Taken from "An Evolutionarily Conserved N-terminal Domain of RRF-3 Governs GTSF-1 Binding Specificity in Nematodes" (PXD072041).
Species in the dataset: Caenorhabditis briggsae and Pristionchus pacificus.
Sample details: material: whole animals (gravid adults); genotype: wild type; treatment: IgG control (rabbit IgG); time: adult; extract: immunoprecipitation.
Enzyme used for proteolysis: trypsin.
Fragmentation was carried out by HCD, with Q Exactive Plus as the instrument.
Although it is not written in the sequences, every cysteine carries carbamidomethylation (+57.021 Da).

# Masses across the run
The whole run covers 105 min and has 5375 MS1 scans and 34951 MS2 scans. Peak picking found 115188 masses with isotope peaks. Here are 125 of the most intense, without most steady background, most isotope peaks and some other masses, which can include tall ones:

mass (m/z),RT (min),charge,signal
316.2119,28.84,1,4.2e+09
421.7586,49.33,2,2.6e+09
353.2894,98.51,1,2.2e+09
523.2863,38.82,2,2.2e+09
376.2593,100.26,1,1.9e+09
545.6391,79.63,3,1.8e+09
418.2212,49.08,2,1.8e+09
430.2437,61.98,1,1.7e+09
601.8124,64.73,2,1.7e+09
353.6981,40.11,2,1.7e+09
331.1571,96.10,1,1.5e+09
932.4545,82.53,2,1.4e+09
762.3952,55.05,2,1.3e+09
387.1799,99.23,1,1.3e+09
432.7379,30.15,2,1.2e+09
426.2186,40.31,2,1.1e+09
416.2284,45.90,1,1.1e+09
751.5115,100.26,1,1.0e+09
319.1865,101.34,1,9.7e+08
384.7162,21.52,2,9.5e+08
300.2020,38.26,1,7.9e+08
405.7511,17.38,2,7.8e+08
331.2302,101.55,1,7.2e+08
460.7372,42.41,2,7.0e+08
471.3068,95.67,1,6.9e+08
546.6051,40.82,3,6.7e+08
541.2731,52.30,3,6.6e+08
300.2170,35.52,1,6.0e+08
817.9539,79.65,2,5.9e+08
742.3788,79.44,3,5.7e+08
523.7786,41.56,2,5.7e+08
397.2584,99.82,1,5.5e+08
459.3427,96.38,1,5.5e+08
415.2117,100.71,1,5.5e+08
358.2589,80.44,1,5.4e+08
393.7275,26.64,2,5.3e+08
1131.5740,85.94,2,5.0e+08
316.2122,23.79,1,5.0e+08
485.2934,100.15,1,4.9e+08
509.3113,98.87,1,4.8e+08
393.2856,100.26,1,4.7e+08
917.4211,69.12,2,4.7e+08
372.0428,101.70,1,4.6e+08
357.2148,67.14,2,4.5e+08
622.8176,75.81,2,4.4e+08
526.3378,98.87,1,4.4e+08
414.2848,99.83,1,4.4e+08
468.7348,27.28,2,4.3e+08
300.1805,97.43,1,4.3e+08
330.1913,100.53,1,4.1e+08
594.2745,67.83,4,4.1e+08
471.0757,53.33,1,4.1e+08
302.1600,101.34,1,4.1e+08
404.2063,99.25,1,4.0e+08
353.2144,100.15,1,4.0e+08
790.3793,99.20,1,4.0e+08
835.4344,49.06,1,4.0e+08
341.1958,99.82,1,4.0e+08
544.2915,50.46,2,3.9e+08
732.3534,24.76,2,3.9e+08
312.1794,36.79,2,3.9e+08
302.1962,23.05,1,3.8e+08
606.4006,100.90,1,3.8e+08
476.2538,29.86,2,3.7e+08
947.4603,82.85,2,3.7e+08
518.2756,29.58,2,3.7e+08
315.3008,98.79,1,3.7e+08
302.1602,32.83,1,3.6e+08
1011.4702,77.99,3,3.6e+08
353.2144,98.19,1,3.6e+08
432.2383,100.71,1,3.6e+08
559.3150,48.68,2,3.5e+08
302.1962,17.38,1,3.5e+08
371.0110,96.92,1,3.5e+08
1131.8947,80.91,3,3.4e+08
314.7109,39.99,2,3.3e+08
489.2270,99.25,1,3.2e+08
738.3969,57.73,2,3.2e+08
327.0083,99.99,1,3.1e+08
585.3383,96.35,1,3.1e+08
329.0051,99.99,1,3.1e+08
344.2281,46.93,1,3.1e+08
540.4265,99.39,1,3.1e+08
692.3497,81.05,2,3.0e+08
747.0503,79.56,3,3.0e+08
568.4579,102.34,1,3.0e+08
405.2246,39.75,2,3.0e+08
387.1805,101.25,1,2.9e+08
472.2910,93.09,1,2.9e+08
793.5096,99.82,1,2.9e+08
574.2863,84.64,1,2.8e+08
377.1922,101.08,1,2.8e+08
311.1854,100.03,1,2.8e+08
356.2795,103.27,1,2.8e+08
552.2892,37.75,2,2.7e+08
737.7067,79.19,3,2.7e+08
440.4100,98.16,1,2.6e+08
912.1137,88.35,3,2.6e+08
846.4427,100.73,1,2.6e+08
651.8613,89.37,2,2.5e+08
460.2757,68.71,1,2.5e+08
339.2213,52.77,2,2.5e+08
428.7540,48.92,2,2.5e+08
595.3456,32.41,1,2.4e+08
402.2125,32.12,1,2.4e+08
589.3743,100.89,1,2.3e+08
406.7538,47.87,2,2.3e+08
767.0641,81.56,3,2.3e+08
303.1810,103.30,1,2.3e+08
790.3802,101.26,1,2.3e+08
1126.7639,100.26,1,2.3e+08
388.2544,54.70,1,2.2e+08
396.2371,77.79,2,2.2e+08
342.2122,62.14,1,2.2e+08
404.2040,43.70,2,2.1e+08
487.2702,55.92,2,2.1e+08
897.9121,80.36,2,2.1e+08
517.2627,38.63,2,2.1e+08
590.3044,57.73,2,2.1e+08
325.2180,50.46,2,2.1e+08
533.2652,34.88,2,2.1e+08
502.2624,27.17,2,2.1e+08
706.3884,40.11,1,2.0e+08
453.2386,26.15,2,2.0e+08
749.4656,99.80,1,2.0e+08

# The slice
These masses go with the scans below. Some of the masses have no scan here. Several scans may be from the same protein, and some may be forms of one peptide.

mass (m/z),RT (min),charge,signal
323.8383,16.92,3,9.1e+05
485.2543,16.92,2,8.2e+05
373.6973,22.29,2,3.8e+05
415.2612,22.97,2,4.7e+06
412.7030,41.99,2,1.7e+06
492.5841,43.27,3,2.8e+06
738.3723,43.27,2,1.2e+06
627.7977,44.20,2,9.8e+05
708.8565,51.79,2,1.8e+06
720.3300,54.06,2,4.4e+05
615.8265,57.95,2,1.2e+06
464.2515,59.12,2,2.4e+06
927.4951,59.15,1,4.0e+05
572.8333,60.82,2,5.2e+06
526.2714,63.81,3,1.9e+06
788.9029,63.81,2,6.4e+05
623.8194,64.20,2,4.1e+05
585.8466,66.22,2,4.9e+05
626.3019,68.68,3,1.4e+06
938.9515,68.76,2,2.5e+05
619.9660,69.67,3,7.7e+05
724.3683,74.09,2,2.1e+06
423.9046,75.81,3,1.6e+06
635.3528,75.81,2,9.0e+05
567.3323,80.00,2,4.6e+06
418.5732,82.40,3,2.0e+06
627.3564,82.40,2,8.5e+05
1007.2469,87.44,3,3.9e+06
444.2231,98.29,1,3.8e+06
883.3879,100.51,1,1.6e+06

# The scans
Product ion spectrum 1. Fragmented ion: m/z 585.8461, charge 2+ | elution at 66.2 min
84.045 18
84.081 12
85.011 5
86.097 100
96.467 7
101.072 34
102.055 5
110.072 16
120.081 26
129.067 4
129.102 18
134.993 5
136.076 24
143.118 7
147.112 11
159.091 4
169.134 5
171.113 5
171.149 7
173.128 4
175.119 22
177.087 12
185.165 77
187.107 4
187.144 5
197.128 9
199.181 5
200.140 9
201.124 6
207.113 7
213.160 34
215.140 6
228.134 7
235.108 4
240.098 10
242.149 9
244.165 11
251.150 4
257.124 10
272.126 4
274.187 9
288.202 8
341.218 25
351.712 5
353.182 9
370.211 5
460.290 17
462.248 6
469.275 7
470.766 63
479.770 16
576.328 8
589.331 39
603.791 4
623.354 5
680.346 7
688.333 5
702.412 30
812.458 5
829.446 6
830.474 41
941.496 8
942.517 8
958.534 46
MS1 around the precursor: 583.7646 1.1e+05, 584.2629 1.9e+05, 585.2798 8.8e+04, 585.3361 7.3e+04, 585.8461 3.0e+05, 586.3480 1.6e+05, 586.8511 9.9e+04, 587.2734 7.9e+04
Proposed sequence: VIQQIESVVR (99%)
Fragment assignments: 84.05: imm E-H2O; 86.10: imm L/I; 101.07: imm Q; 102.06: imm E; 175.12: y1; 185.17: a2; 187.11: internal-SV; 213.16: b2; 242.15: internal-IQ; 257.12: internal-QQ; 274.19: y2; 341.22: b3; 351.71: y6++; 370.21: internal-IQQ; 460.29: y4; 469.28: b4; 470.77: y8-H2O++; 479.77: y8++; 589.33: y5; 702.41: y6; 812.46: y7-H2O; 830.47: y7; 958.53: y8

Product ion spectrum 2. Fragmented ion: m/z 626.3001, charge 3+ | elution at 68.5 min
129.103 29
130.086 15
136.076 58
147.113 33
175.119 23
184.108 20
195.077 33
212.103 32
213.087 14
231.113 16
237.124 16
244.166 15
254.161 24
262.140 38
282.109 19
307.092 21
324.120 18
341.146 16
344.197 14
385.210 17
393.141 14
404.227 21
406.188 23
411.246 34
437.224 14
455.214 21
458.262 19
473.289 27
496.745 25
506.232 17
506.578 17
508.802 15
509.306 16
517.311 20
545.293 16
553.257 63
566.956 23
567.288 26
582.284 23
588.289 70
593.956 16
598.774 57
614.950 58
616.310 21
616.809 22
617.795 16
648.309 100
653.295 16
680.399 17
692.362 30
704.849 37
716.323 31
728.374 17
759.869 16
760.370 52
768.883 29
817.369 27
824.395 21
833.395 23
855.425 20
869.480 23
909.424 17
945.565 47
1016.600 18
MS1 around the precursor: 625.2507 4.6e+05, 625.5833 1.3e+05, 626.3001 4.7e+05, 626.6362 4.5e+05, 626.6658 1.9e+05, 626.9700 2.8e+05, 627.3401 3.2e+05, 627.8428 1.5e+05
Proposed sequence: NPEQIVGM(ox)HYFSPVDK (99%)
Fragment assignments: 129.10: y1-H2O; 130.09: y1-NH3; 136.08: imm Y; 147.11: y1; 184.11: a2; 195.08: b2-NH3; 212.10: b2; 262.14: y2; 324.12: b3-NH3; 341.15: b3; 458.26: y4; 496.75: y8++; 545.29: y5; 582.28: b5; 588.29: y15+++; 598.77: y10++; 616.31: y11-CH4SO++; 616.81: y11-CH4SO++ M+1; 648.31: y11++; 692.36: y6; 704.85: y12++; 759.87: y13-H2O++; 760.37: y13-NH3++; 768.88: y13++; 824.40: y14-H2O++; 833.40: y14++; 855.43: y7

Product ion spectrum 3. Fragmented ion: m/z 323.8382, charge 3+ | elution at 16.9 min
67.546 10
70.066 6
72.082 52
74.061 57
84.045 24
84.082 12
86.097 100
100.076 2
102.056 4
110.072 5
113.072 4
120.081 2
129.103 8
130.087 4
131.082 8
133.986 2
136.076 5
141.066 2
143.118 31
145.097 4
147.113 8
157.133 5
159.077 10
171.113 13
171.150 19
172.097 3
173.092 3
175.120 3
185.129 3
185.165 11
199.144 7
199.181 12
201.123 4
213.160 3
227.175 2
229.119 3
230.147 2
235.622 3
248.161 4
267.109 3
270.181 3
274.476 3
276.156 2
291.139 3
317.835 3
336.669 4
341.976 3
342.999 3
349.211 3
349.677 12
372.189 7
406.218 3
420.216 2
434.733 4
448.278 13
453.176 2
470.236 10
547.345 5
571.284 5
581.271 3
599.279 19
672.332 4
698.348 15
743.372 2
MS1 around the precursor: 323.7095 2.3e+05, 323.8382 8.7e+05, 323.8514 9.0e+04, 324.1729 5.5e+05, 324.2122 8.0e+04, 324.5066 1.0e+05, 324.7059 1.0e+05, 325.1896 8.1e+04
Proposed sequence: TGLVEGHEK (99%)
Fragment assignments: 72.08: imm V; 74.06: y1++; 84.05: imm E-H2O; 84.08: imm K-NH3; 86.10: imm L/I; 102.06: imm E; 110.07: imm H; 129.10: y1-H2O; 130.09: y1-NH3; 131.08: a2; 141.07: b2-H2O; 143.12: internal-GL-CO; 147.11: y1; 159.08: b2; 171.11: internal-GL; 185.17: internal-LV-CO; 201.12: internal-VE-CO; 213.16: internal-LV; 229.12: internal-VE; 235.62: y4++; 267.11: internal-HE; 270.18: internal-GLV; 276.16: y2; 291.14: y5-H2O++; 317.84: prec-H2O+++; 349.68: y6++; 406.22: y7++; 434.73: y8++; 453.18: internal-EGHE; 470.24: y4; 581.27: y5-H2O; 599.28: y5; 698.35: y6

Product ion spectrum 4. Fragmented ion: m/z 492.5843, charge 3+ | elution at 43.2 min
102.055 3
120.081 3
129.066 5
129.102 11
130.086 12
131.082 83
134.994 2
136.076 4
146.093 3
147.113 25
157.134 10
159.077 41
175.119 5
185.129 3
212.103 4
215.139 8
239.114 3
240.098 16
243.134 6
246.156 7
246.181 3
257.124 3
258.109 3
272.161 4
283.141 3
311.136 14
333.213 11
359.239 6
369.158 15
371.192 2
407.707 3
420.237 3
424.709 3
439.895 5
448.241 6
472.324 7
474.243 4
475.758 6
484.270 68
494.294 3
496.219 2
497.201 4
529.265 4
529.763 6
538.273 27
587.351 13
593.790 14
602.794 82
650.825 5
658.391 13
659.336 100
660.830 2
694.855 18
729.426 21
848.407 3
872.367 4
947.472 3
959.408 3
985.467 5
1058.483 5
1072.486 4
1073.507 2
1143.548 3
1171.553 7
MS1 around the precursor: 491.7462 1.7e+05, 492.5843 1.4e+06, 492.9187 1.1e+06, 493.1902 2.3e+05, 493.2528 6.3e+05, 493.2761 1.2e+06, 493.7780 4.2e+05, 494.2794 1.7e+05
Proposed sequence: SAIEQVERDDSVK (99%)
Fragment assignments: 102.06: imm E; 129.10: y1-H2O; 130.09: y1-NH3; 131.08: a2; 147.11: y1; 157.13: internal-AI-CO; 159.08: b2; 185.13: internal-AI; 215.14: internal-IE-CO; 240.10: internal-EQ-H2O; 243.13: internal-IE; 246.18: y2; 258.11: internal-EQ; 272.16: b3; 333.21: y3; 371.19: internal-IEQ; 424.71: y7++; 439.90: y11+++; 448.24: y4; 474.24: y8++; 529.27: b5; 529.76: y9-NH3++; 538.27: y9++; 593.79: y10-H2O++; 602.79: y10++; 650.83: y11-NH3++; 659.34: y11++; 694.86: y12++; 848.41: y7; 947.47: y8

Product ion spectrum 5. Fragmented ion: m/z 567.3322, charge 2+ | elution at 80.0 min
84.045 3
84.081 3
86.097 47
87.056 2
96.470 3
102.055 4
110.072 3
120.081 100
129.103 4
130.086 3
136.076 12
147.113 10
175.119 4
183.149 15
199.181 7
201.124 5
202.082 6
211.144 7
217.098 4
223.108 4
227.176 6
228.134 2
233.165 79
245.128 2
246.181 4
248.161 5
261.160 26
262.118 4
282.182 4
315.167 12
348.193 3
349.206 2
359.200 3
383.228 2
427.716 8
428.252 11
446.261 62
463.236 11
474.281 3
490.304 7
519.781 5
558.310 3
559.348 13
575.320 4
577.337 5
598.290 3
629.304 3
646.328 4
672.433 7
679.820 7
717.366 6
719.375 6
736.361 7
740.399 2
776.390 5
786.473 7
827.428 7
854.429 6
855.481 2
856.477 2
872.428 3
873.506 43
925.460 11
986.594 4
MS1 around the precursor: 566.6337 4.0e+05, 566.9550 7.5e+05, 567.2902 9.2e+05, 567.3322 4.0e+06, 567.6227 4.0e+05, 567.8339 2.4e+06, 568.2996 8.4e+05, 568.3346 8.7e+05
Proposed sequence: FLSNLIPTTK (99%)
Fragment assignments: 84.08: imm K-NH3; 86.10: imm L/I; 87.06: imm N; 120.08: imm F; 129.10: y1-H2O; 130.09: y1-NH3; 147.11: y1; 183.15: internal-IP-CO; 199.18: internal-LI-CO; 201.12: internal-LS; 202.08: internal-SN; 211.14: internal-IP; 227.18: internal-LI; 228.13: internal-NL; 233.17: a2; 248.16: y2; 261.16: b2; 315.17: internal-LSN; 348.19: b3; 349.21: y3; 428.25: y4-H2O; 446.26: y4; 559.35: y5; 575.32: b5; 672.43: y6; 786.47: y7; 856.48: y8-NH3; 873.51: y8; 986.59: y9
Probably mixed in: FNIRDPESYSPFVK/3 at m/z 566.95, with 246.18: y2; 262.12: b2; 490.30: y4; 577.34: y5; 646.33: b5; 740.40: y6; 827.43: y7; 872.43: b7

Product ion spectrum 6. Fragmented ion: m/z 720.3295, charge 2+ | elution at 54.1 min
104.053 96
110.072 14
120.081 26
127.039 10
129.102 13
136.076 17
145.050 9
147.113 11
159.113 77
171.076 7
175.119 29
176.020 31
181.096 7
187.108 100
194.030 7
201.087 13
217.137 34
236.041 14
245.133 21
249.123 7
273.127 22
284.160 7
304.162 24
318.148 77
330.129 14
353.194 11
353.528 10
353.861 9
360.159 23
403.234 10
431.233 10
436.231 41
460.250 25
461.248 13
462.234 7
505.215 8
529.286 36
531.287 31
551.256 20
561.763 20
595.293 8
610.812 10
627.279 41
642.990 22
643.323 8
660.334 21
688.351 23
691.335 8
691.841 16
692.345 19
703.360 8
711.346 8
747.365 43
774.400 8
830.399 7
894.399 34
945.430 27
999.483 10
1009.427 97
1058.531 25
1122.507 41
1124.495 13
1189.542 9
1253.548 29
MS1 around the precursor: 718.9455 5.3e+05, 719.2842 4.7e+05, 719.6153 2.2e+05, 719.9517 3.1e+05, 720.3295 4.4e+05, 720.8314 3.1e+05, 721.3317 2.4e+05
Proposed sequence: SVMLDM(ox)SEAGVER (99%)
Fragment assignments: 104.05: imm M; 159.11: a2; 175.12: y1; 187.11: b2; 201.09: internal-EA; 217.14: internal-ML-CO; 245.13: internal-ML; 304.16: y2; 318.15: b3; 360.16: internal-MLD; 403.23: y3; 431.23: b4; 460.25: y4; 505.22: y9++; 531.29: y5; 561.76: y10++; 627.28: y11++; 660.33: y6; 747.37: y7; 830.40: y8-CH4SO; 894.40: y8; 945.43: y9-CH4SO; 1009.43: y9; 1122.51: y10; 1253.55: y11

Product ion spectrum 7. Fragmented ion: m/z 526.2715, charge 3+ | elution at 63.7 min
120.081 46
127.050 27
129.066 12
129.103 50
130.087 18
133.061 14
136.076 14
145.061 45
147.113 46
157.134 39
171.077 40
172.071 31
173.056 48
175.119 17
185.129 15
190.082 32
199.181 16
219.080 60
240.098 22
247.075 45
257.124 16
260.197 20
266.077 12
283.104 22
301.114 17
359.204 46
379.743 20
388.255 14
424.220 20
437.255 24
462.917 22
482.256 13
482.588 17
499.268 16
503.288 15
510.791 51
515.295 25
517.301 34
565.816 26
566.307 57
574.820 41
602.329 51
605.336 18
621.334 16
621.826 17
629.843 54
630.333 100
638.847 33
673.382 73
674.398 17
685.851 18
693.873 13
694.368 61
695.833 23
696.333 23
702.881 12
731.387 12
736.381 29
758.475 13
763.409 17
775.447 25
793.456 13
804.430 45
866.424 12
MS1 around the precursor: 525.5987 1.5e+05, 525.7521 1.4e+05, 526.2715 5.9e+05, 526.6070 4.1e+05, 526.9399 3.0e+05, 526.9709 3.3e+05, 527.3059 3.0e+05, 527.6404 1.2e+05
Proposed sequence: DGQQQFDKLEQLK (99%)
Fragment assignments: 120.08: imm F; 129.10: y1-H2O; 130.09: y1-NH3; 145.06: a2; 147.11: y1; 173.06: b2; 257.12: internal-QQ; 260.20: y2; 283.10: b3-H2O; 301.11: b3; 379.74: y6++; 388.26: y3; 437.26: y7++; 510.79: y8++; 517.30: y4; 565.82: y9-H2O++; 566.31: y9-NH3++; 574.82: y9++; 629.84: y10-H2O++; 630.33: y10-NH3++; 638.85: y10++; 693.87: y11-H2O++; 694.37: y11-NH3++; 702.88: y11++; 731.39: y12++; 758.48: y6

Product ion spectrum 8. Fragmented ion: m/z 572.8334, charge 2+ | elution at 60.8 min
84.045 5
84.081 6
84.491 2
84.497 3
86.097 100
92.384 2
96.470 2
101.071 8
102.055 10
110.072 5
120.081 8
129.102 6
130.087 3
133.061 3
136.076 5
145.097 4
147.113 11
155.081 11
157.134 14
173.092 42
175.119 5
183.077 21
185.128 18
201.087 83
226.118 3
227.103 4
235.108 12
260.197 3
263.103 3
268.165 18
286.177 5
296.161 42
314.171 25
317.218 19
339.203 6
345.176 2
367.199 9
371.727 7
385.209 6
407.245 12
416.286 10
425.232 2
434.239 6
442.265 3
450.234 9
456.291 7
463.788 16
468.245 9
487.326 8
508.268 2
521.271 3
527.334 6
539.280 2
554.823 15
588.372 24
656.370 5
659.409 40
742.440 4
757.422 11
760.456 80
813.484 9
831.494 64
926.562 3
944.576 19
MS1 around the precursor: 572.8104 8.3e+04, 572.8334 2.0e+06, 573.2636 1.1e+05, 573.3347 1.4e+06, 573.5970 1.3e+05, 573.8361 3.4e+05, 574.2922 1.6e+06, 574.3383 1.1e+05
Proposed sequence: EALATATAVGLK (99%)
Fragment assignments: 84.05: imm E-H2O; 84.08: imm K-NH3; 86.10: imm L/I; 102.06: a1; 129.10: y1-H2O; 130.09: y1-NH3; 147.11: y1; 157.13: internal-AL-CO; 173.09: a2; 183.08: b2-H2O; 185.13: internal-AL; 201.09: b2; 260.20: y2; 286.18: a3; 296.16: b3-H2O; 314.17: b3; 317.22: y3; 345.18: internal-ATAT; 367.20: b4-H2O; 371.73: y8-H2O++; 385.21: b4; 407.25: y9-H2O++; 416.29: y4; 463.79: y10-H2O++; 468.25: b5-H2O; 487.33: y5; 539.28: b6-H2O; 588.37: y6; 659.41: y7; 742.44: y8-H2O; 760.46: y8; 813.48: y9-H2O; 831.49: y9; 926.56: y10-H2O; 944.58: y10

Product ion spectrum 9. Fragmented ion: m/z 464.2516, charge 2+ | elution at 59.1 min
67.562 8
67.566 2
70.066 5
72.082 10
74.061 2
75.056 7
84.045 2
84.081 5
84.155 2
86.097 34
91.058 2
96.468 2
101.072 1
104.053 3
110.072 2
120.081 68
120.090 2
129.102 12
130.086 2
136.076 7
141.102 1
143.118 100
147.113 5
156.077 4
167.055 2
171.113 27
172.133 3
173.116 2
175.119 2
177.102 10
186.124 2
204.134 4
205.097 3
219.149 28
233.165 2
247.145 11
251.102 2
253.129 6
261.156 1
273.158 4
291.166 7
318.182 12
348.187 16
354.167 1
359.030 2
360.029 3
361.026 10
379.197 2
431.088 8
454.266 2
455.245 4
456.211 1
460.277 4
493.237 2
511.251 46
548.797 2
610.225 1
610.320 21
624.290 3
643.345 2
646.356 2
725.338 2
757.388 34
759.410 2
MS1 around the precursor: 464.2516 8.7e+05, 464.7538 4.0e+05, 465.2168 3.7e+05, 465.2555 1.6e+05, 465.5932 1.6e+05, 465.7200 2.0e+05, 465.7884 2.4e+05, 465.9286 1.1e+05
Proposed sequence: GIFVYGSGK (99%)
Fragment assignments: 72.08: imm V; 84.08: imm K-NH3; 86.10: imm L/I; 120.08: imm F; 129.10: y1-H2O; 130.09: y1-NH3; 136.08: imm Y; 143.12: a2; 147.11: y1; 171.11: b2; 186.12: y2-H2O; 204.13: y2; 219.15: internal-FV-CO; 247.15: internal-FV; 273.16: y3-H2O; 291.17: y3; 318.18: b3; 348.19: y4; 379.20: y7++; 455.25: prec-H2O++; 493.24: y5-H2O; 511.25: y5; 610.32: y6; 757.39: y7

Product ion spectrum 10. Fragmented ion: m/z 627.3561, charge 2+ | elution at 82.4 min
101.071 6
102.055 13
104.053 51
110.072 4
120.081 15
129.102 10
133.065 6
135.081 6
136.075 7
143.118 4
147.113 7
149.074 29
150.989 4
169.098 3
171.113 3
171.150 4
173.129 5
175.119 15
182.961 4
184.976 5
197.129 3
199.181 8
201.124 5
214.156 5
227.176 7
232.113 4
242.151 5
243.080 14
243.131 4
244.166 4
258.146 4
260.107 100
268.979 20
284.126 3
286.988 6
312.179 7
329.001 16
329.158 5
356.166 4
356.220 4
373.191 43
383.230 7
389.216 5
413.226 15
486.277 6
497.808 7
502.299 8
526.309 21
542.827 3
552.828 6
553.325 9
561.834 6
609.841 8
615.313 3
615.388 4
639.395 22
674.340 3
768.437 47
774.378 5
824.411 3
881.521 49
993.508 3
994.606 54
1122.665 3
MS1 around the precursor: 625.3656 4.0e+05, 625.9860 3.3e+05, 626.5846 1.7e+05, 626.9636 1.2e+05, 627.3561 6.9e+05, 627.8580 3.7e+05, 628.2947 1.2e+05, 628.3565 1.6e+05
Proposed sequence: MQLLEIITHR (99%)
Fragment assignments: 101.07: imm Q; 102.06: imm E; 104.05: imm M; 110.07: imm H; 175.12: y1; 199.18: internal-LL-CO; 214.16: internal-QL-CO; 227.18: internal-LL; 232.11: a2; 242.15: internal-QL; 243.08: b2-NH3; 260.11: b2; 312.18: y2; 356.17: b3-NH3; 356.22: internal-LLE; 373.19: b3; 413.23: y3; 486.28: b4; 497.81: y8++; 526.31: y4; 552.83: y9-H2O++; 553.33: y9-NH3++; 561.83: y9++; 615.31: b5; 639.40: y5; 768.44: y6; 881.52: y7; 994.61: y8; 1122.67: y9

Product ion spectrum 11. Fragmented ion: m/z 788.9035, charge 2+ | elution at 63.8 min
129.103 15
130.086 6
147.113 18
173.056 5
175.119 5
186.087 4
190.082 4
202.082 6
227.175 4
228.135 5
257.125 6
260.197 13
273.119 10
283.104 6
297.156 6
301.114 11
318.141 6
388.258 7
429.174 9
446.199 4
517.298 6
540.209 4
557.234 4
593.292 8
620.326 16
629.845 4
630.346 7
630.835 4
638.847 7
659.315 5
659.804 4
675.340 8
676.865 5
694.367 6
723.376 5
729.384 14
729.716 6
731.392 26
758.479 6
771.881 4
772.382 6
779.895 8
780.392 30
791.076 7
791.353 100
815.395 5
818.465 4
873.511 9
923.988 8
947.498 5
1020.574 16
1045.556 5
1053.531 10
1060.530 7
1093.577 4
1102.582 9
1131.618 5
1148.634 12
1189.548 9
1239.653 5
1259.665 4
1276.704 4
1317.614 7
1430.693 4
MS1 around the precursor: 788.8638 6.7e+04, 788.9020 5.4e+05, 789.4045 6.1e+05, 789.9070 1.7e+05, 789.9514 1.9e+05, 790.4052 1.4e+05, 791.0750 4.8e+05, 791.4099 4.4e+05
Same neutral mass as scan 7, at another charge and at about the same time. Recurring here: that scan's b3, y1, y2, y3, y4, y6, y10++ and y12++.
Proposed sequence: DGQQQFDKLEQLK (99%)
Fragment assignments: 129.10: y1-H2O; 130.09: y1-NH3; 147.11: y1; 173.06: b2; 186.09: internal-GQ; 257.13: internal-QQ; 260.20: y2; 273.12: a3; 283.10: b3-H2O; 301.11: b3; 388.26: y3; 429.17: b4; 517.30: y4; 540.21: b5-NH3; 557.23: b5; 629.85: y10-H2O++; 630.35: y10-NH3++; 638.85: y10++; 659.32: b11++; 694.37: y11-NH3++; 731.39: y12++; 758.48: y6; 779.90: prec-H2O++; 780.39: prec-NH3++; 873.51: y7; 1020.57: y8; 1131.62: y9-NH3; 1148.63: y9; 1189.55: b10; 1259.67: y10-NH3; 1276.70: y10; 1317.61: b11; 1430.69: b12

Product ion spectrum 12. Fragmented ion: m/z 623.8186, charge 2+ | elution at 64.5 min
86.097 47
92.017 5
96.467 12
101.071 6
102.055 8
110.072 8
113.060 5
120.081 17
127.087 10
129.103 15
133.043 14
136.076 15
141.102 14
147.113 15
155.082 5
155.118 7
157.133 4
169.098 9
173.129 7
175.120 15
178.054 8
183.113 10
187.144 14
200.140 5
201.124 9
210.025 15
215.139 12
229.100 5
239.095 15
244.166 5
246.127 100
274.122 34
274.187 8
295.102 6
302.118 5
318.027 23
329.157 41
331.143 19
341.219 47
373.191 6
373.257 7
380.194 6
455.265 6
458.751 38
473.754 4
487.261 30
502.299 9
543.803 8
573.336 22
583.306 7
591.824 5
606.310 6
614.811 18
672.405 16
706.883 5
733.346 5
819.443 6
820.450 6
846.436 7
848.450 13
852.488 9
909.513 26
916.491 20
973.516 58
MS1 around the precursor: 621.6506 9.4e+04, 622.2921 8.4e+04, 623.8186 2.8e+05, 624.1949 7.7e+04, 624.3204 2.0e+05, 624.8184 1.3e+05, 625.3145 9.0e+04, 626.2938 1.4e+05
Proposed sequence: CLGPM(ox)VAEVVR (99%)
Fragment assignments: 86.10: imm L/I; 102.06: imm E; 127.09: internal-GP-CO; 133.04: a1; 155.08: internal-GP; 175.12: y1; 246.13: a2; 274.12: b2; 274.19: y2; 302.12: internal-GPM(ox); 331.14: b3; 373.26: y3; 455.27: y9-CH4SO++; 458.75: y8++; 487.26: y9++; 502.30: y4; 543.80: y10++; 573.34: y5; 591.82: prec-CH4SO++; 614.81: prec-H2O++; 672.41: y6; 819.44: y7; 820.45: y7 M+1; 909.51: y9-CH4SO; 916.49: y8; 973.52: y9

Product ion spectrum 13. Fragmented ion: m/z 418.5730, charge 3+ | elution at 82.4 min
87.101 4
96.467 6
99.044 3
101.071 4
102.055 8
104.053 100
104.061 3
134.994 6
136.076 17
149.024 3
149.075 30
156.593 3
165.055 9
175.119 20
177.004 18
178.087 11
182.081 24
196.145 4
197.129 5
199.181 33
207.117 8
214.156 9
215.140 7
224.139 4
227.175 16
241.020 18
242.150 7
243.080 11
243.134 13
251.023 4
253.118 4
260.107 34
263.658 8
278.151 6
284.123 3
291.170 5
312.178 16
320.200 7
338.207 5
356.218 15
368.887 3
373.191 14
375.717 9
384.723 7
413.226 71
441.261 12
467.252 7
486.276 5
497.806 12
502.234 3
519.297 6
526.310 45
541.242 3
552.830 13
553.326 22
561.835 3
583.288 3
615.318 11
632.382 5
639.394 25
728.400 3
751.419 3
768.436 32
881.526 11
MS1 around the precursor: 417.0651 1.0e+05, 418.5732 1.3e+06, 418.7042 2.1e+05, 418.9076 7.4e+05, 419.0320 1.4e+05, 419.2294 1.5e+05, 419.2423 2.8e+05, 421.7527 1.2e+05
Same neutral mass as scan 10, in a different charge state and at about the same time. Recurring here: scan 10's y2, y3, y4, y5, y6, y7, y8++ and y9++.
Proposed sequence: MQLLEIITHR (99%)
Fragment assignments: 101.07: imm Q; 102.06: imm E; 104.05: imm M; 156.59: y2++; 175.12: y1; 197.13: internal-IT-H2O; 199.18: internal-LL-CO; 207.12: y3++; 214.16: internal-QL-CO; 215.14: internal-IT; 227.18: internal-LL; 242.15: internal-QL; 243.08: b2-NH3; 243.13: internal-LE; 260.11: b2; 263.66: y4++; 312.18: y2; 320.20: y5++; 338.21: internal-LLE-H2O; 356.22: internal-LLE; 373.19: b3; 375.72: y6-H2O++; 384.72: y6++; 413.23: y3; 441.26: y7++; 486.28: b4; 497.81: y8++; 526.31: y4; 552.83: y9-H2O++; 553.33: y9-NH3++; 561.84: y9++; 615.32: b5; 639.39: y5; 728.40: b6; 768.44: y6; 881.53: y7

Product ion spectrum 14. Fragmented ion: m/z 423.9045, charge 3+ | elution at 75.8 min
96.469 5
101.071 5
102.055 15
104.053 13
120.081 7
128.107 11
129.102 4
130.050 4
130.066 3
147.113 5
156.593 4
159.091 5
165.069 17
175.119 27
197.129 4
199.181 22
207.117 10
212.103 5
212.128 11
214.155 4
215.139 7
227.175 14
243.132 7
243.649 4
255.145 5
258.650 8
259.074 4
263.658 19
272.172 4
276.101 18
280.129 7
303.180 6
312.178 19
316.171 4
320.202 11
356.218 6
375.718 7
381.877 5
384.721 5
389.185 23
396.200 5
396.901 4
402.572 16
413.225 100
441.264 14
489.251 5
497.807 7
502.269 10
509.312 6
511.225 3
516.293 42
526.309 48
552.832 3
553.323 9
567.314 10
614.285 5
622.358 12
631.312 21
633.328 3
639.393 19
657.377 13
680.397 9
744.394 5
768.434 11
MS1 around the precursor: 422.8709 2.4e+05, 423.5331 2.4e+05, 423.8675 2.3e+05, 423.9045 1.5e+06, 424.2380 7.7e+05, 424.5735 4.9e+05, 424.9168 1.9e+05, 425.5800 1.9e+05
Against scan 10, the neutral mass is about 15.99 Da heavier. The peaks in common include scan 10's y1, y2, y3, y4, y5, y6 and y8++. Shifted by that mass: that scan's b2 to 276.10, b3 to 389.19, b4 to 502.27, b5 to 631.31.
Proposed sequence: M(ox)QLLEIITHR (99%)
Fragment assignments: 101.07: imm Q; 102.06: imm E; 104.05: imm M; 156.59: y2++; 175.12: y1; 197.13: internal-IT-H2O; 199.18: internal-LL-CO; 207.12: y3++; 212.10: b2-CH4SO; 215.14: internal-IT; 227.18: internal-LL; 243.13: internal-LE; 255.15: y4-NH3++; 259.07: b2-NH3; 263.66: y4++; 276.10: b2; 312.18: y2; 320.20: y5++; 356.22: internal-LLE; 375.72: y6-H2O++; 384.72: y6++; 389.19: b3; 396.20: y3-NH3; 402.57: prec-CH4SO+++; 413.23: y3; 441.26: y7++; 497.81: y8++; 502.27: b4; 526.31: y4; 552.83: y9-H2O++; 553.32: y9-NH3++; 567.31: b5-CH4SO; 614.29: b5-NH3; 631.31: b5; 639.39: y5; 680.40: b6-CH4SO; 744.39: b6; 768.43: y6

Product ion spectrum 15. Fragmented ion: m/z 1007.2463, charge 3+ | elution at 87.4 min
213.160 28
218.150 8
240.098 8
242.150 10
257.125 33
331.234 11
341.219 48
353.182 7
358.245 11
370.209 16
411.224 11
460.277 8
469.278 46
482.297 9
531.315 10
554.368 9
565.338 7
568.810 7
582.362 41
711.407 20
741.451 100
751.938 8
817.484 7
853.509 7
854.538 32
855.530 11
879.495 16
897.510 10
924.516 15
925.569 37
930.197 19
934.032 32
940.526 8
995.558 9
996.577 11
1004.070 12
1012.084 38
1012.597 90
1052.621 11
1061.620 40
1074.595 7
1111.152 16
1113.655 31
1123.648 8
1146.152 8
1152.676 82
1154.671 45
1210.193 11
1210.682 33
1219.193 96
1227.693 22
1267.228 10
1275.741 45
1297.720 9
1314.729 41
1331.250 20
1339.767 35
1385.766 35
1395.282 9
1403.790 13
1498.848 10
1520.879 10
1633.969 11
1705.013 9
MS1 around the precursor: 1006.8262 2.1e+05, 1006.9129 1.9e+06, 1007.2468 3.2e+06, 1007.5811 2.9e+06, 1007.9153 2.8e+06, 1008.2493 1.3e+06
Proposed sequence: VIQQIESVVRPGTIIASNTSALPIAEIAK picked at isotope +1 (99%)
Fragment assignments: 213.16: b2; 218.15: y2; 242.15: internal-IQ; 257.13: internal-QQ; 331.23: y3; 341.22: b3; 370.21: internal-IQQ; 411.22: internal-PIAE; 460.28: y4; 469.28: b4; 482.30: internal-PGTII; 531.32: y5; 554.37: a5; 565.34: b5-NH3; 582.36: b5; 711.41: b6; 741.45: y7; 751.94: b14-H2O++; 817.48: b15++; 854.54: y8; 879.50: b8-H2O; 897.51: b8; 925.57: y9; 934.03: y19++; 996.58: b9; 1004.07: b19++; 1012.08: y20++; 1012.60: y10; 1052.62: y21-H2O++; 1061.62: y21++; 1074.60: b21-NH3++; 1111.15: y22++; 1113.66: y11; 1146.15: y23-NH3++; 1152.68: b10; 1154.67: y23++; 1210.19: y24-H2O++; 1210.68: y12-NH3; 1219.19: y24++; 1227.69: y12; 1267.23: y25-NH3++; 1275.74: y25++; 1314.73: y13; 1331.25: y26-NH3++; 1339.77: y26++; 1385.77: y14; 1395.28: y27-NH3++; 1403.79: y27++; 1498.85: y15; 1520.88: b14; 1633.97: b15; 1705.01: b16

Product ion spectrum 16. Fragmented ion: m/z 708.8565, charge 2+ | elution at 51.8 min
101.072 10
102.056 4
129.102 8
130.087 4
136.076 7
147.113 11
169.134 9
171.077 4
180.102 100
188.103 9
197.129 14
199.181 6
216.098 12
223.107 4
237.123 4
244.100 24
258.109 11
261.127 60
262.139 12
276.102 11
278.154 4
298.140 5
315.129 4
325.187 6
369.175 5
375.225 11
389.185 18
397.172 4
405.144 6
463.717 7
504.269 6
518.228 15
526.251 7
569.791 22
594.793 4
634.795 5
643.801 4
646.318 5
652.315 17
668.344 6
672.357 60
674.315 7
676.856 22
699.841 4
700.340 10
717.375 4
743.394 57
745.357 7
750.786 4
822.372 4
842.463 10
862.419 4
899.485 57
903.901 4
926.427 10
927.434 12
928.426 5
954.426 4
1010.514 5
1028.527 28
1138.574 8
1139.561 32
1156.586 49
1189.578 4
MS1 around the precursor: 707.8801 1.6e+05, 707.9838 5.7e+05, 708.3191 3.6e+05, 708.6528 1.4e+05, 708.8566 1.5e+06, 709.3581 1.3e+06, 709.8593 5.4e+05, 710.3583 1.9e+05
Proposed sequence: LM(ox)QEGVAPAELDK (99%)
Fragment assignments: 101.07: imm Q; 102.06: imm E; 129.10: y1-H2O; 130.09: y1-NH3; 147.11: y1; 197.13: b2-CH4SO; 258.11: internal-QE; 261.13: b2; 262.14: y2; 276.10: internal-M(ox)Q; 298.14: internal-PAE; 315.13: internal-QEG; 325.19: b3-CH4SO; 369.18: internal-APAE; 375.23: y3; 389.19: b3; 405.14: internal-M(ox)QE; 504.27: y4; 518.23: b4; 526.25: internal-PAELD; 569.79: y11-H2O++; 643.80: y12-NH3++; 652.32: y12++; 672.36: y6; 674.32: b6; 676.86: prec-CH4SO++; 700.34: prec-NH3++; 743.39: y7; 745.36: b7; 842.46: y8; 899.49: y9; 1010.51: y10-H2O; 1028.53: y10; 1138.57: y11-H2O; 1139.56: y11-NH3; 1156.59: y11

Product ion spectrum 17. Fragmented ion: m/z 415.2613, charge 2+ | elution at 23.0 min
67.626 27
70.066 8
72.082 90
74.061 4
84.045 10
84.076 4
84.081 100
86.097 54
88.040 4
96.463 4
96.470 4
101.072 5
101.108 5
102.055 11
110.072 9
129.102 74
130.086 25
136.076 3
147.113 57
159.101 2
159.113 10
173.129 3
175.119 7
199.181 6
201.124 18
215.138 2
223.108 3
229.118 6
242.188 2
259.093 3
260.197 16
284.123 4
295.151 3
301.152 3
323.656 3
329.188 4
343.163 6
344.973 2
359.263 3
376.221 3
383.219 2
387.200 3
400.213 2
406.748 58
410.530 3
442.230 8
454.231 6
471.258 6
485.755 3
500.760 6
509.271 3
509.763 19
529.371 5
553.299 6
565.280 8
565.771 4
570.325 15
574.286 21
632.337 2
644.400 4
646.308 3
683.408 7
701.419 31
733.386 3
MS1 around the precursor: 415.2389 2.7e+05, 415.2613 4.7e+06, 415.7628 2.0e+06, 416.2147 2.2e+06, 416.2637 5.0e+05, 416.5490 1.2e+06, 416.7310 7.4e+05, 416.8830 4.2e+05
Proposed sequence: KGDVAVLK (99%)
Fragment assignments: 72.08: imm V; 84.08: imm K-NH3; 86.10: imm L/I; 88.04: imm D; 101.11: a1; 129.10: y1-H2O; 130.09: y1-NH3; 147.11: y1; 242.19: y2-H2O; 260.20: y2; 284.12: b3-NH3; 301.15: b3; 343.16: internal-GDVA; 359.26: y3; 406.75: prec-NH3++; 454.23: b5-NH3; 471.26: b5; 529.37: y5; 553.30: b6-NH3; 570.33: b6; 644.40: y6; 683.41: b7; 701.42: y7

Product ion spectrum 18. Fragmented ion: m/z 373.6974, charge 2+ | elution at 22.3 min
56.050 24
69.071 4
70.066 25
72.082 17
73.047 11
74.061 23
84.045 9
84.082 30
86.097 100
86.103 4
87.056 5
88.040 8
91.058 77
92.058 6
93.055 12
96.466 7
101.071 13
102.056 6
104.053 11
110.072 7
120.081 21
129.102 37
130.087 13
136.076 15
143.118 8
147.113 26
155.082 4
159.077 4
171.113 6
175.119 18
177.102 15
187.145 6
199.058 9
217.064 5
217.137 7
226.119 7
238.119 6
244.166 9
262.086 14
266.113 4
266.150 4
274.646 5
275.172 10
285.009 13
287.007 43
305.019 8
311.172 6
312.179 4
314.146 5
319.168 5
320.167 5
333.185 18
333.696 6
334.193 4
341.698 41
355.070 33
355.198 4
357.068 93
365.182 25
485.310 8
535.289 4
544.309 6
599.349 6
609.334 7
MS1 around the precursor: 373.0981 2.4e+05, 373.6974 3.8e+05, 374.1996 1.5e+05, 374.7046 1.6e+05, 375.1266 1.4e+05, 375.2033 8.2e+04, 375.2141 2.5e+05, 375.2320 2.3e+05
Proposed sequence: M(ox)NLPGAK (55%)
Fragment assignments: 70.07: imm P; 84.08: imm K-NH3; 86.10: imm L/I; 87.06: imm N; 104.05: imm M; 129.10: y1-H2O; 130.09: y1-NH3; 147.11: y1; 226.12: internal-PGA; 262.09: b2; 275.17: y3; 311.17: b3-CH4SO; 341.70: prec-CH4SO++; 355.20: y4-NH3; 365.18: prec-NH3++; 485.31: y5; 599.35: y6

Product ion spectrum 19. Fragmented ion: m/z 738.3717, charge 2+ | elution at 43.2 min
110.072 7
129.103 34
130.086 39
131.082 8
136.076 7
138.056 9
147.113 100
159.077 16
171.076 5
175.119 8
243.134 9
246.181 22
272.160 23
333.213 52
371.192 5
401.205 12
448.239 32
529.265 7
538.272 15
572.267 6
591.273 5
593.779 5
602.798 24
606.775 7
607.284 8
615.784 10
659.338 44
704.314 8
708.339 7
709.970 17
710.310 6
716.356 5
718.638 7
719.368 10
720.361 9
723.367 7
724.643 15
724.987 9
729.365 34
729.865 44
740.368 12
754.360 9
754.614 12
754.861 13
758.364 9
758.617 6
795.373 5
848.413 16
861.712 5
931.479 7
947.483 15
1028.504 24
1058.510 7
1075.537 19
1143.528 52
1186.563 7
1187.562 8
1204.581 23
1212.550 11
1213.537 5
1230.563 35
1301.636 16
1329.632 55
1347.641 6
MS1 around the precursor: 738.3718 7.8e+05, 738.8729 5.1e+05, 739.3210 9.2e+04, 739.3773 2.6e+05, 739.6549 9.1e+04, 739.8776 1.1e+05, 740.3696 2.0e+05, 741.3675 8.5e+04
The same neutral mass as scan 4, at another charge and at about the same time. Recurring here: that scan's y2, y3, y4, y7, y8, y9++, y10++ and y11++.
Proposed sequence: SAIEQVERDDSVK (99%)
Fragment assignments: 129.10: y1-H2O; 130.09: y1-NH3; 131.08: a2; 147.11: y1; 159.08: b2; 243.13: internal-IE; 246.18: y2; 272.16: b3; 333.21: y3; 371.19: internal-IEQ; 401.21: b4; 448.24: y4; 529.27: b5; 538.27: y9++; 572.27: b10++; 602.80: y10++; 606.78: b11-H2O++; 615.78: b11++; 659.34: y11++; 719.37: y6; 729.37: prec-H2O++; 729.87: prec-NH3++; 848.41: y7; 947.48: y8; 1028.50: b9; 1058.51: y9-NH3; 1075.54: y9; 1143.53: b10; 1186.56: y10-H2O; 1187.56: y10-NH3; 1204.58: y10; 1212.55: b11-H2O; 1213.54: b11-NH3; 1230.56: b11; 1301.64: a12; 1329.63: b12

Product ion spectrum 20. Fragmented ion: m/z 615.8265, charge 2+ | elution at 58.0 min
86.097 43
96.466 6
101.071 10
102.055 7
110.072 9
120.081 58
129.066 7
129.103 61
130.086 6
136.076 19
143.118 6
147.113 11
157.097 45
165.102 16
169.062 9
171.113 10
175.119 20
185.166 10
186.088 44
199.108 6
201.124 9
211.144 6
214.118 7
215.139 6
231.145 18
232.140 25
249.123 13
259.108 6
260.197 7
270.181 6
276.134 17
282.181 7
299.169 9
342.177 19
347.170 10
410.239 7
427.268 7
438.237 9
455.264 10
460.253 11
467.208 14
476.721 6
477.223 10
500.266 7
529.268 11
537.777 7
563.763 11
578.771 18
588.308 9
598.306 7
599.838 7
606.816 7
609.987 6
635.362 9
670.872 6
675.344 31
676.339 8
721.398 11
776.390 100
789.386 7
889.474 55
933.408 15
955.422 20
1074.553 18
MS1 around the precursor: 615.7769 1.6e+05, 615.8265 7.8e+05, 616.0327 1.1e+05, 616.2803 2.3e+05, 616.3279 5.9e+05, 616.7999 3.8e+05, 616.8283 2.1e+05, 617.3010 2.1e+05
Proposed sequence: GVGQITSQLN(deam)GR (99%)
Fragment assignments: 86.10: imm L/I; 101.07: imm Q; 129.10: a2; 157.10: b2; 175.12: y1; 186.09: internal-GQ; 214.12: b3; 215.14: internal-IT; 232.14: y2; 299.17: internal-GQI; 342.18: b4; 347.17: y3; 427.27: a5; 438.24: b5-NH3; 455.26: b5; 460.25: y4; 500.27: y9-H2O++; 529.27: y10-NH3++; 537.78: y10++; 588.31: y5; 606.82: prec-H2O++; 675.34: y6; 776.39: y7; 889.47: y8; 1074.55: y10

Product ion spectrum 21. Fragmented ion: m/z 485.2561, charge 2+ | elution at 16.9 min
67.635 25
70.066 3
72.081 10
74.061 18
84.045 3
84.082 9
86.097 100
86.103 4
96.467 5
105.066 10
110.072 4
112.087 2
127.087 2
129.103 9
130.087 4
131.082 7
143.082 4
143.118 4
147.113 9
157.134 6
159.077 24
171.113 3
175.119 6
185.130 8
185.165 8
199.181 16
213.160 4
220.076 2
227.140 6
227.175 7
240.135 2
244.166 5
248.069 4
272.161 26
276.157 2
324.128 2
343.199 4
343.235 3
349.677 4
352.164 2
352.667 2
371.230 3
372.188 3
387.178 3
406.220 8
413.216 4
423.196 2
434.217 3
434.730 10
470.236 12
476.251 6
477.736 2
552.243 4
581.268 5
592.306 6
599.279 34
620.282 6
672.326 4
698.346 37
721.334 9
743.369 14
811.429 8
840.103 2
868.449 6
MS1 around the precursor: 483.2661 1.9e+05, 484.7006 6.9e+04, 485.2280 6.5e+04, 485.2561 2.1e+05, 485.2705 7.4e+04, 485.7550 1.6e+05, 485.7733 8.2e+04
The same neutral mass as scan 3, at another charge and at about the same time. Shared peaks include that scan's y1, y2, y4, y5, y6, y6++, y7++ and y8++.
Proposed sequence: TGLVEGHEK (99%)
Fragment assignments: 72.08: imm V; 74.06: a1; 84.05: imm E-H2O; 84.08: imm K-NH3; 86.10: imm L/I; 110.07: imm H; 129.10: y1-H2O; 130.09: y1-NH3; 131.08: a2; 143.12: internal-GL-CO; 147.11: y1; 159.08: b2; 171.11: internal-GL; 185.17: internal-LV-CO; 213.16: internal-LV; 244.17: a3; 272.16: b3; 276.16: y2; 324.13: internal-EGH; 343.24: a4; 349.68: y6++; 371.23: b4; 406.22: y7++; 413.22: y3; 423.20: internal-VEGH; 434.73: y8++; 470.24: y4; 476.25: prec-H2O++; 581.27: y5-H2O; 599.28: y5; 698.35: y6; 811.43: y7; 868.45: y8

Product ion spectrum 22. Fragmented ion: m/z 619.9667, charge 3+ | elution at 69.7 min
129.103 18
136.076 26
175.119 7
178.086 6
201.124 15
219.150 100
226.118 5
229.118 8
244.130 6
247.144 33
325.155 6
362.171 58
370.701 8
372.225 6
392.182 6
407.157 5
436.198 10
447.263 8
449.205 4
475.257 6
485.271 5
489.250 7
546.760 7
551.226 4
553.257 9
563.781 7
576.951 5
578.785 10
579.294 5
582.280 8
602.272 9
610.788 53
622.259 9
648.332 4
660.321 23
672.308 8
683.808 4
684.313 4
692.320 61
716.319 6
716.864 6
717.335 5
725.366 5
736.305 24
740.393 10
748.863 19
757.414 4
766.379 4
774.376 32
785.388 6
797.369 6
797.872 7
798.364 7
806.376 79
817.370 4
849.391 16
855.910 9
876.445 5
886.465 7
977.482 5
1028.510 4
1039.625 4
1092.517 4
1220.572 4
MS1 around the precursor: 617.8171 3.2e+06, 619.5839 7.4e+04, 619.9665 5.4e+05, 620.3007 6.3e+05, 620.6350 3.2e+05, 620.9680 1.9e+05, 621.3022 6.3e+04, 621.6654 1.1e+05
Proposed sequence: FVDLYGADKLNADM(ox)NR (99%)
Fragment assignments: 136.08: imm Y; 175.12: y1; 201.12: internal-DL-CO; 219.15: a2; 229.12: internal-DL; 244.13: internal-DK; 247.14: b2; 362.17: b3; 392.18: internal-DLY; 407.16: internal-YGAD; 436.20: y3; 447.26: a4; 449.21: internal-DLYG; 475.26: b4; 489.25: y8++; 546.76: y9++; 551.23: y4; 582.28: y10++; 602.27: y11-NH3++; 610.79: y11++; 622.26: y5; 660.32: y12-CH4SO++; 672.31: y6-CH4SO; 683.81: y12-NH3++; 684.31: y12-NH3++ M+1; 692.32: y12++; 716.86: y13-CH4SO++; 736.31: y6; 748.86: y13++; 766.38: b7; 774.38: y14-CH4SO++; 785.39: y7-CH4SO; 797.37: y14-H2O++; 797.87: y14-H2O++ M+1; 806.38: y14++; 849.39: y7; 855.91: y15++; 977.48: y8; 1028.51: y9-CH4SO; 1092.52: y9; 1220.57: y11

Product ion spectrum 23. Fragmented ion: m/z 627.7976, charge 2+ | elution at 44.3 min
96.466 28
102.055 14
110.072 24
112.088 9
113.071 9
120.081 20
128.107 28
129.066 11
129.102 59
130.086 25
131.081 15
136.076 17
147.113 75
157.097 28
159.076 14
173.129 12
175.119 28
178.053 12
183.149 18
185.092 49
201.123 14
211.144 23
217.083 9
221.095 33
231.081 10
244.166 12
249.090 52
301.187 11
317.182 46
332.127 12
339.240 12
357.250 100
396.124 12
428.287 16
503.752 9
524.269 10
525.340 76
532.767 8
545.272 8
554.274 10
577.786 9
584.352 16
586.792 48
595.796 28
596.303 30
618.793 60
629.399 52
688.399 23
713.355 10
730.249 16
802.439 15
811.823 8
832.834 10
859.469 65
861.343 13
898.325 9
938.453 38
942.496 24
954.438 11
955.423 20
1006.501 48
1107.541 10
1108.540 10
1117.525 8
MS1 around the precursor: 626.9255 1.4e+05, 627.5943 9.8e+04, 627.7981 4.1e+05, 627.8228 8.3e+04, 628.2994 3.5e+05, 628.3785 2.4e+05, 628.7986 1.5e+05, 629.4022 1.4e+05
Proposed sequence: M(ox)TM(ox)GNYPAPLK (99%)
Fragment assignments: 129.10: y1-H2O; 130.09: y1-NH3; 136.08: imm Y; 147.11: y1; 183.15: internal-PL-CO; 185.09: b2-CH4SO; 211.14: internal-PL; 221.10: a2; 231.08: b2-H2O; 249.09: b2; 332.13: b3-CH4SO; 339.24: y3-H2O; 357.25: y3; 396.12: b3; 428.29: y4; 503.75: y9++; 525.34: y5; 545.27: y10-H2O++; 554.27: y10++; 595.80: prec-CH4SO++; 596.30: prec-CH4SO++ M+1; 618.79: prec-H2O++; 688.40: y6; 730.25: b6; 802.44: y7; 859.47: y8; 942.50: y9-CH4SO; 1006.50: y9; 1107.54: y10; 1108.54: y10 M+1

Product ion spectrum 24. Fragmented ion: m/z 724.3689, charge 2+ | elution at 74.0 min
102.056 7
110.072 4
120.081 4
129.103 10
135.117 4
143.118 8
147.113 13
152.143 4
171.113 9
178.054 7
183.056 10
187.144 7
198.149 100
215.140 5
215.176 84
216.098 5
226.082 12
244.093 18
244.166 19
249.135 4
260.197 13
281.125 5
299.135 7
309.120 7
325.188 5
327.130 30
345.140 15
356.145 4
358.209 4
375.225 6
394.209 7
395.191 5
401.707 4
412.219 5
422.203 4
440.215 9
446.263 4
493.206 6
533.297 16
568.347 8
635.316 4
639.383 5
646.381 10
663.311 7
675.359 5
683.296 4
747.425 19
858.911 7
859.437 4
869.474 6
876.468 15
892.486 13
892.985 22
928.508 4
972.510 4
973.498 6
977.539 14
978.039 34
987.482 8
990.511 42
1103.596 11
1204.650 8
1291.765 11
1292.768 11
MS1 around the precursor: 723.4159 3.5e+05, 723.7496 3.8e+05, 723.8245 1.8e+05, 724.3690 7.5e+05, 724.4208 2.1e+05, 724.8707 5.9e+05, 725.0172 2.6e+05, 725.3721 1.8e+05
Proposed sequence: ENTLNETLSADLK (99%)
Fragment assignments: 102.06: a1; 129.10: y1-H2O; 147.11: y1; 216.10: a2; 226.08: b2-H2O; 244.09: b2; 260.20: y2; 327.13: b3-H2O; 345.14: b3; 375.23: y3; 440.22: b4-H2O; 446.26: y4; 533.30: y5; 646.38: y6; 683.30: b6-H2O; 747.43: y7; 859.44: y8-NH3; 876.47: y8; 972.51: y9-H2O; 990.51: y9; 1103.60: y10; 1204.65: y11

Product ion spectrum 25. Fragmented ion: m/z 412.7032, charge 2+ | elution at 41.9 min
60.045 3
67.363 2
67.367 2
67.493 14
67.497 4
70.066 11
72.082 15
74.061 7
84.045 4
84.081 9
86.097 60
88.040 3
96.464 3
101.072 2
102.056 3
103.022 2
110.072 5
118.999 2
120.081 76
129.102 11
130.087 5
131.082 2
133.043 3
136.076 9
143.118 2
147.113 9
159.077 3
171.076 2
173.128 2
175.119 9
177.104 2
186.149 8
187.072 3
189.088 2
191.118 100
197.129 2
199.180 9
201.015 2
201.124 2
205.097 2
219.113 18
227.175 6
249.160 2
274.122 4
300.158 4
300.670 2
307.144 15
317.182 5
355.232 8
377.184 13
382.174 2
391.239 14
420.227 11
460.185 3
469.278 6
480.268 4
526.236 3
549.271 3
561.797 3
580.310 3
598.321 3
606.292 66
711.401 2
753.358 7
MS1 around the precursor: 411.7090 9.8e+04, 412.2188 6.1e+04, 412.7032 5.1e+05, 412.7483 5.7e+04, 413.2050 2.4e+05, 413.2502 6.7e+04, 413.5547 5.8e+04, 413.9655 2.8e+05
Proposed sequence: AFGELCK (99%)
Fragment assignments: 84.05: imm E-H2O; 84.08: imm K-NH3; 86.10: imm L/I; 102.06: imm E; 120.08: imm F; 129.10: y1-H2O; 130.09: y1-NH3; 133.04: imm C(cam); 147.11: y1; 159.08: internal-GE-CO; 177.10: internal-FG-CO; 187.07: internal-GE; 191.12: a2; 205.10: internal-FG; 219.11: b2; 274.12: internal-LC; 300.16: internal-GEL; 307.14: y2; 377.18: y6++; 420.23: y3; 460.19: internal-GELC; 549.27: y4; 606.29: y5; 753.36: y6

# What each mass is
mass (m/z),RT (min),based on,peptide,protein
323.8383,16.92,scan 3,TGLVEGHEK,"Trifunctional enzyme subunit alpha, mitochondrial (A0A2A6BV34)"
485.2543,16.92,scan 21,TGLVEGHEK,"Trifunctional enzyme subunit alpha, mitochondrial (A0A2A6BV34)"
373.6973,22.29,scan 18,M(ox)NLPGAK (uncertain),"Trifunctional enzyme subunit alpha, mitochondrial (A0A2A6BV34), if the peptide is right"
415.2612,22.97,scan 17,KGDVAVLK,"Trifunctional enzyme subunit alpha, mitochondrial (A0A2A6BV34)"
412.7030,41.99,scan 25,AFGELCK,"Trifunctional enzyme subunit alpha, mitochondrial (A0A2A6BV34)"
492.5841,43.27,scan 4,SAIEQVERDDSVK,"Trifunctional enzyme subunit alpha, mitochondrial (A0A2A6BV34)"
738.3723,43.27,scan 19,SAIEQVERDDSVK,"Trifunctional enzyme subunit alpha, mitochondrial (A0A2A6BV34)"
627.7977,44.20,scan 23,M(ox)TM(ox)GNYPAPLK,"Trifunctional enzyme subunit alpha, mitochondrial (A0A2A6BV34)"
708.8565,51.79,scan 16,LM(ox)QEGVAPAELDK,"Trifunctional enzyme subunit alpha, mitochondrial (A0A2A6BV34)"
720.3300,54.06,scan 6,SVMLDM(ox)SEAGVER,"Trifunctional enzyme subunit alpha, mitochondrial (A0A2A6BV34)"
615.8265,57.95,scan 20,GVGQITSQLN(deam)GR,"Trifunctional enzyme subunit alpha, mitochondrial (A0A2A6BV34)"
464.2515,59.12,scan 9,GIFVYGSGK,"Trifunctional enzyme subunit alpha, mitochondrial (A0A2A6BV34)"
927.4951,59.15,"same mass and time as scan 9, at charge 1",GIFVYGSGK,"Trifunctional enzyme subunit alpha, mitochondrial (A0A2A6BV34)"
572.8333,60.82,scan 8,EALATATAVGLK,"Trifunctional enzyme subunit alpha, mitochondrial (A0A2A6BV34)"
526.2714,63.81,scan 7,DGQQQFDKLEQLK,"Trifunctional enzyme subunit alpha, mitochondrial (A0A2A6BV34)"
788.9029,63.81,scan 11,DGQQQFDKLEQLK,"Trifunctional enzyme subunit alpha, mitochondrial (A0A2A6BV34)"
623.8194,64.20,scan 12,CLGPM(ox)VAEVVR,"Trifunctional enzyme subunit alpha, mitochondrial (A0A2A6BV34)"
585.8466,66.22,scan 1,VIQQIESVVR,"Trifunctional enzyme subunit alpha, mitochondrial (A0A2A6BV34)"
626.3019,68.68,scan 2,NPEQIVGM(ox)HYFSPVDK,"Trifunctional enzyme subunit alpha, mitochondrial (A0A2A6BV34)"
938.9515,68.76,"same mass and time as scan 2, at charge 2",NPEQIVGM(ox)HYFSPVDK,"Trifunctional enzyme subunit alpha, mitochondrial (A0A2A6BV34)"
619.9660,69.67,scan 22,FVDLYGADKLNADM(ox)NR,"Trifunctional enzyme subunit alpha, mitochondrial (A0A2A6BV34)"
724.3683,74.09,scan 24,ENTLNETLSADLK,"Trifunctional enzyme subunit alpha, mitochondrial (A0A2A6BV34)"
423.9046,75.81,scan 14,M(ox)QLLEIITHR,"Trifunctional enzyme subunit alpha, mitochondrial (A0A2A6BV34)"
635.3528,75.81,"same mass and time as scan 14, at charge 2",M(ox)QLLEIITHR,"Trifunctional enzyme subunit alpha, mitochondrial (A0A2A6BV34)"
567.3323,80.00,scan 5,FLSNLIPTTK,"Trifunctional enzyme subunit alpha, mitochondrial (A0A2A6BV34)"
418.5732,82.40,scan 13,MQLLEIITHR,"Trifunctional enzyme subunit alpha, mitochondrial (A0A2A6BV34)"
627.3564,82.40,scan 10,MQLLEIITHR,"Trifunctional enzyme subunit alpha, mitochondrial (A0A2A6BV34)"
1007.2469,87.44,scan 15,VIQQIESVVRPGTIIASNTSALPIAEIAK picked at isotope +1,"Trifunctional enzyme subunit alpha, mitochondrial (A0A2A6BV34)"
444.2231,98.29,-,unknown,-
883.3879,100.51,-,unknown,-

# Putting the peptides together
- Scans 1, 2, 3, 4, 5, 6, 7, 8, 9, 10, 11, 12, 13, 14, 15, 16, 17, 19, 20, 21, 22, 23, 24 and 25: 19 peptides of Trifunctional enzyme subunit alpha, mitochondrial (WBGene00099283, A0A2A6BV34, Pristionchus pacificus). These scans cover residues 37-44, 52-77, 113-125, 285-295, 302-310, 318-324, 378-402, 416-425, 449-477, 481-506, 511-522, 541-564, 625-633 and 711-726 of its 753 residues. Scan 18 may belong here too.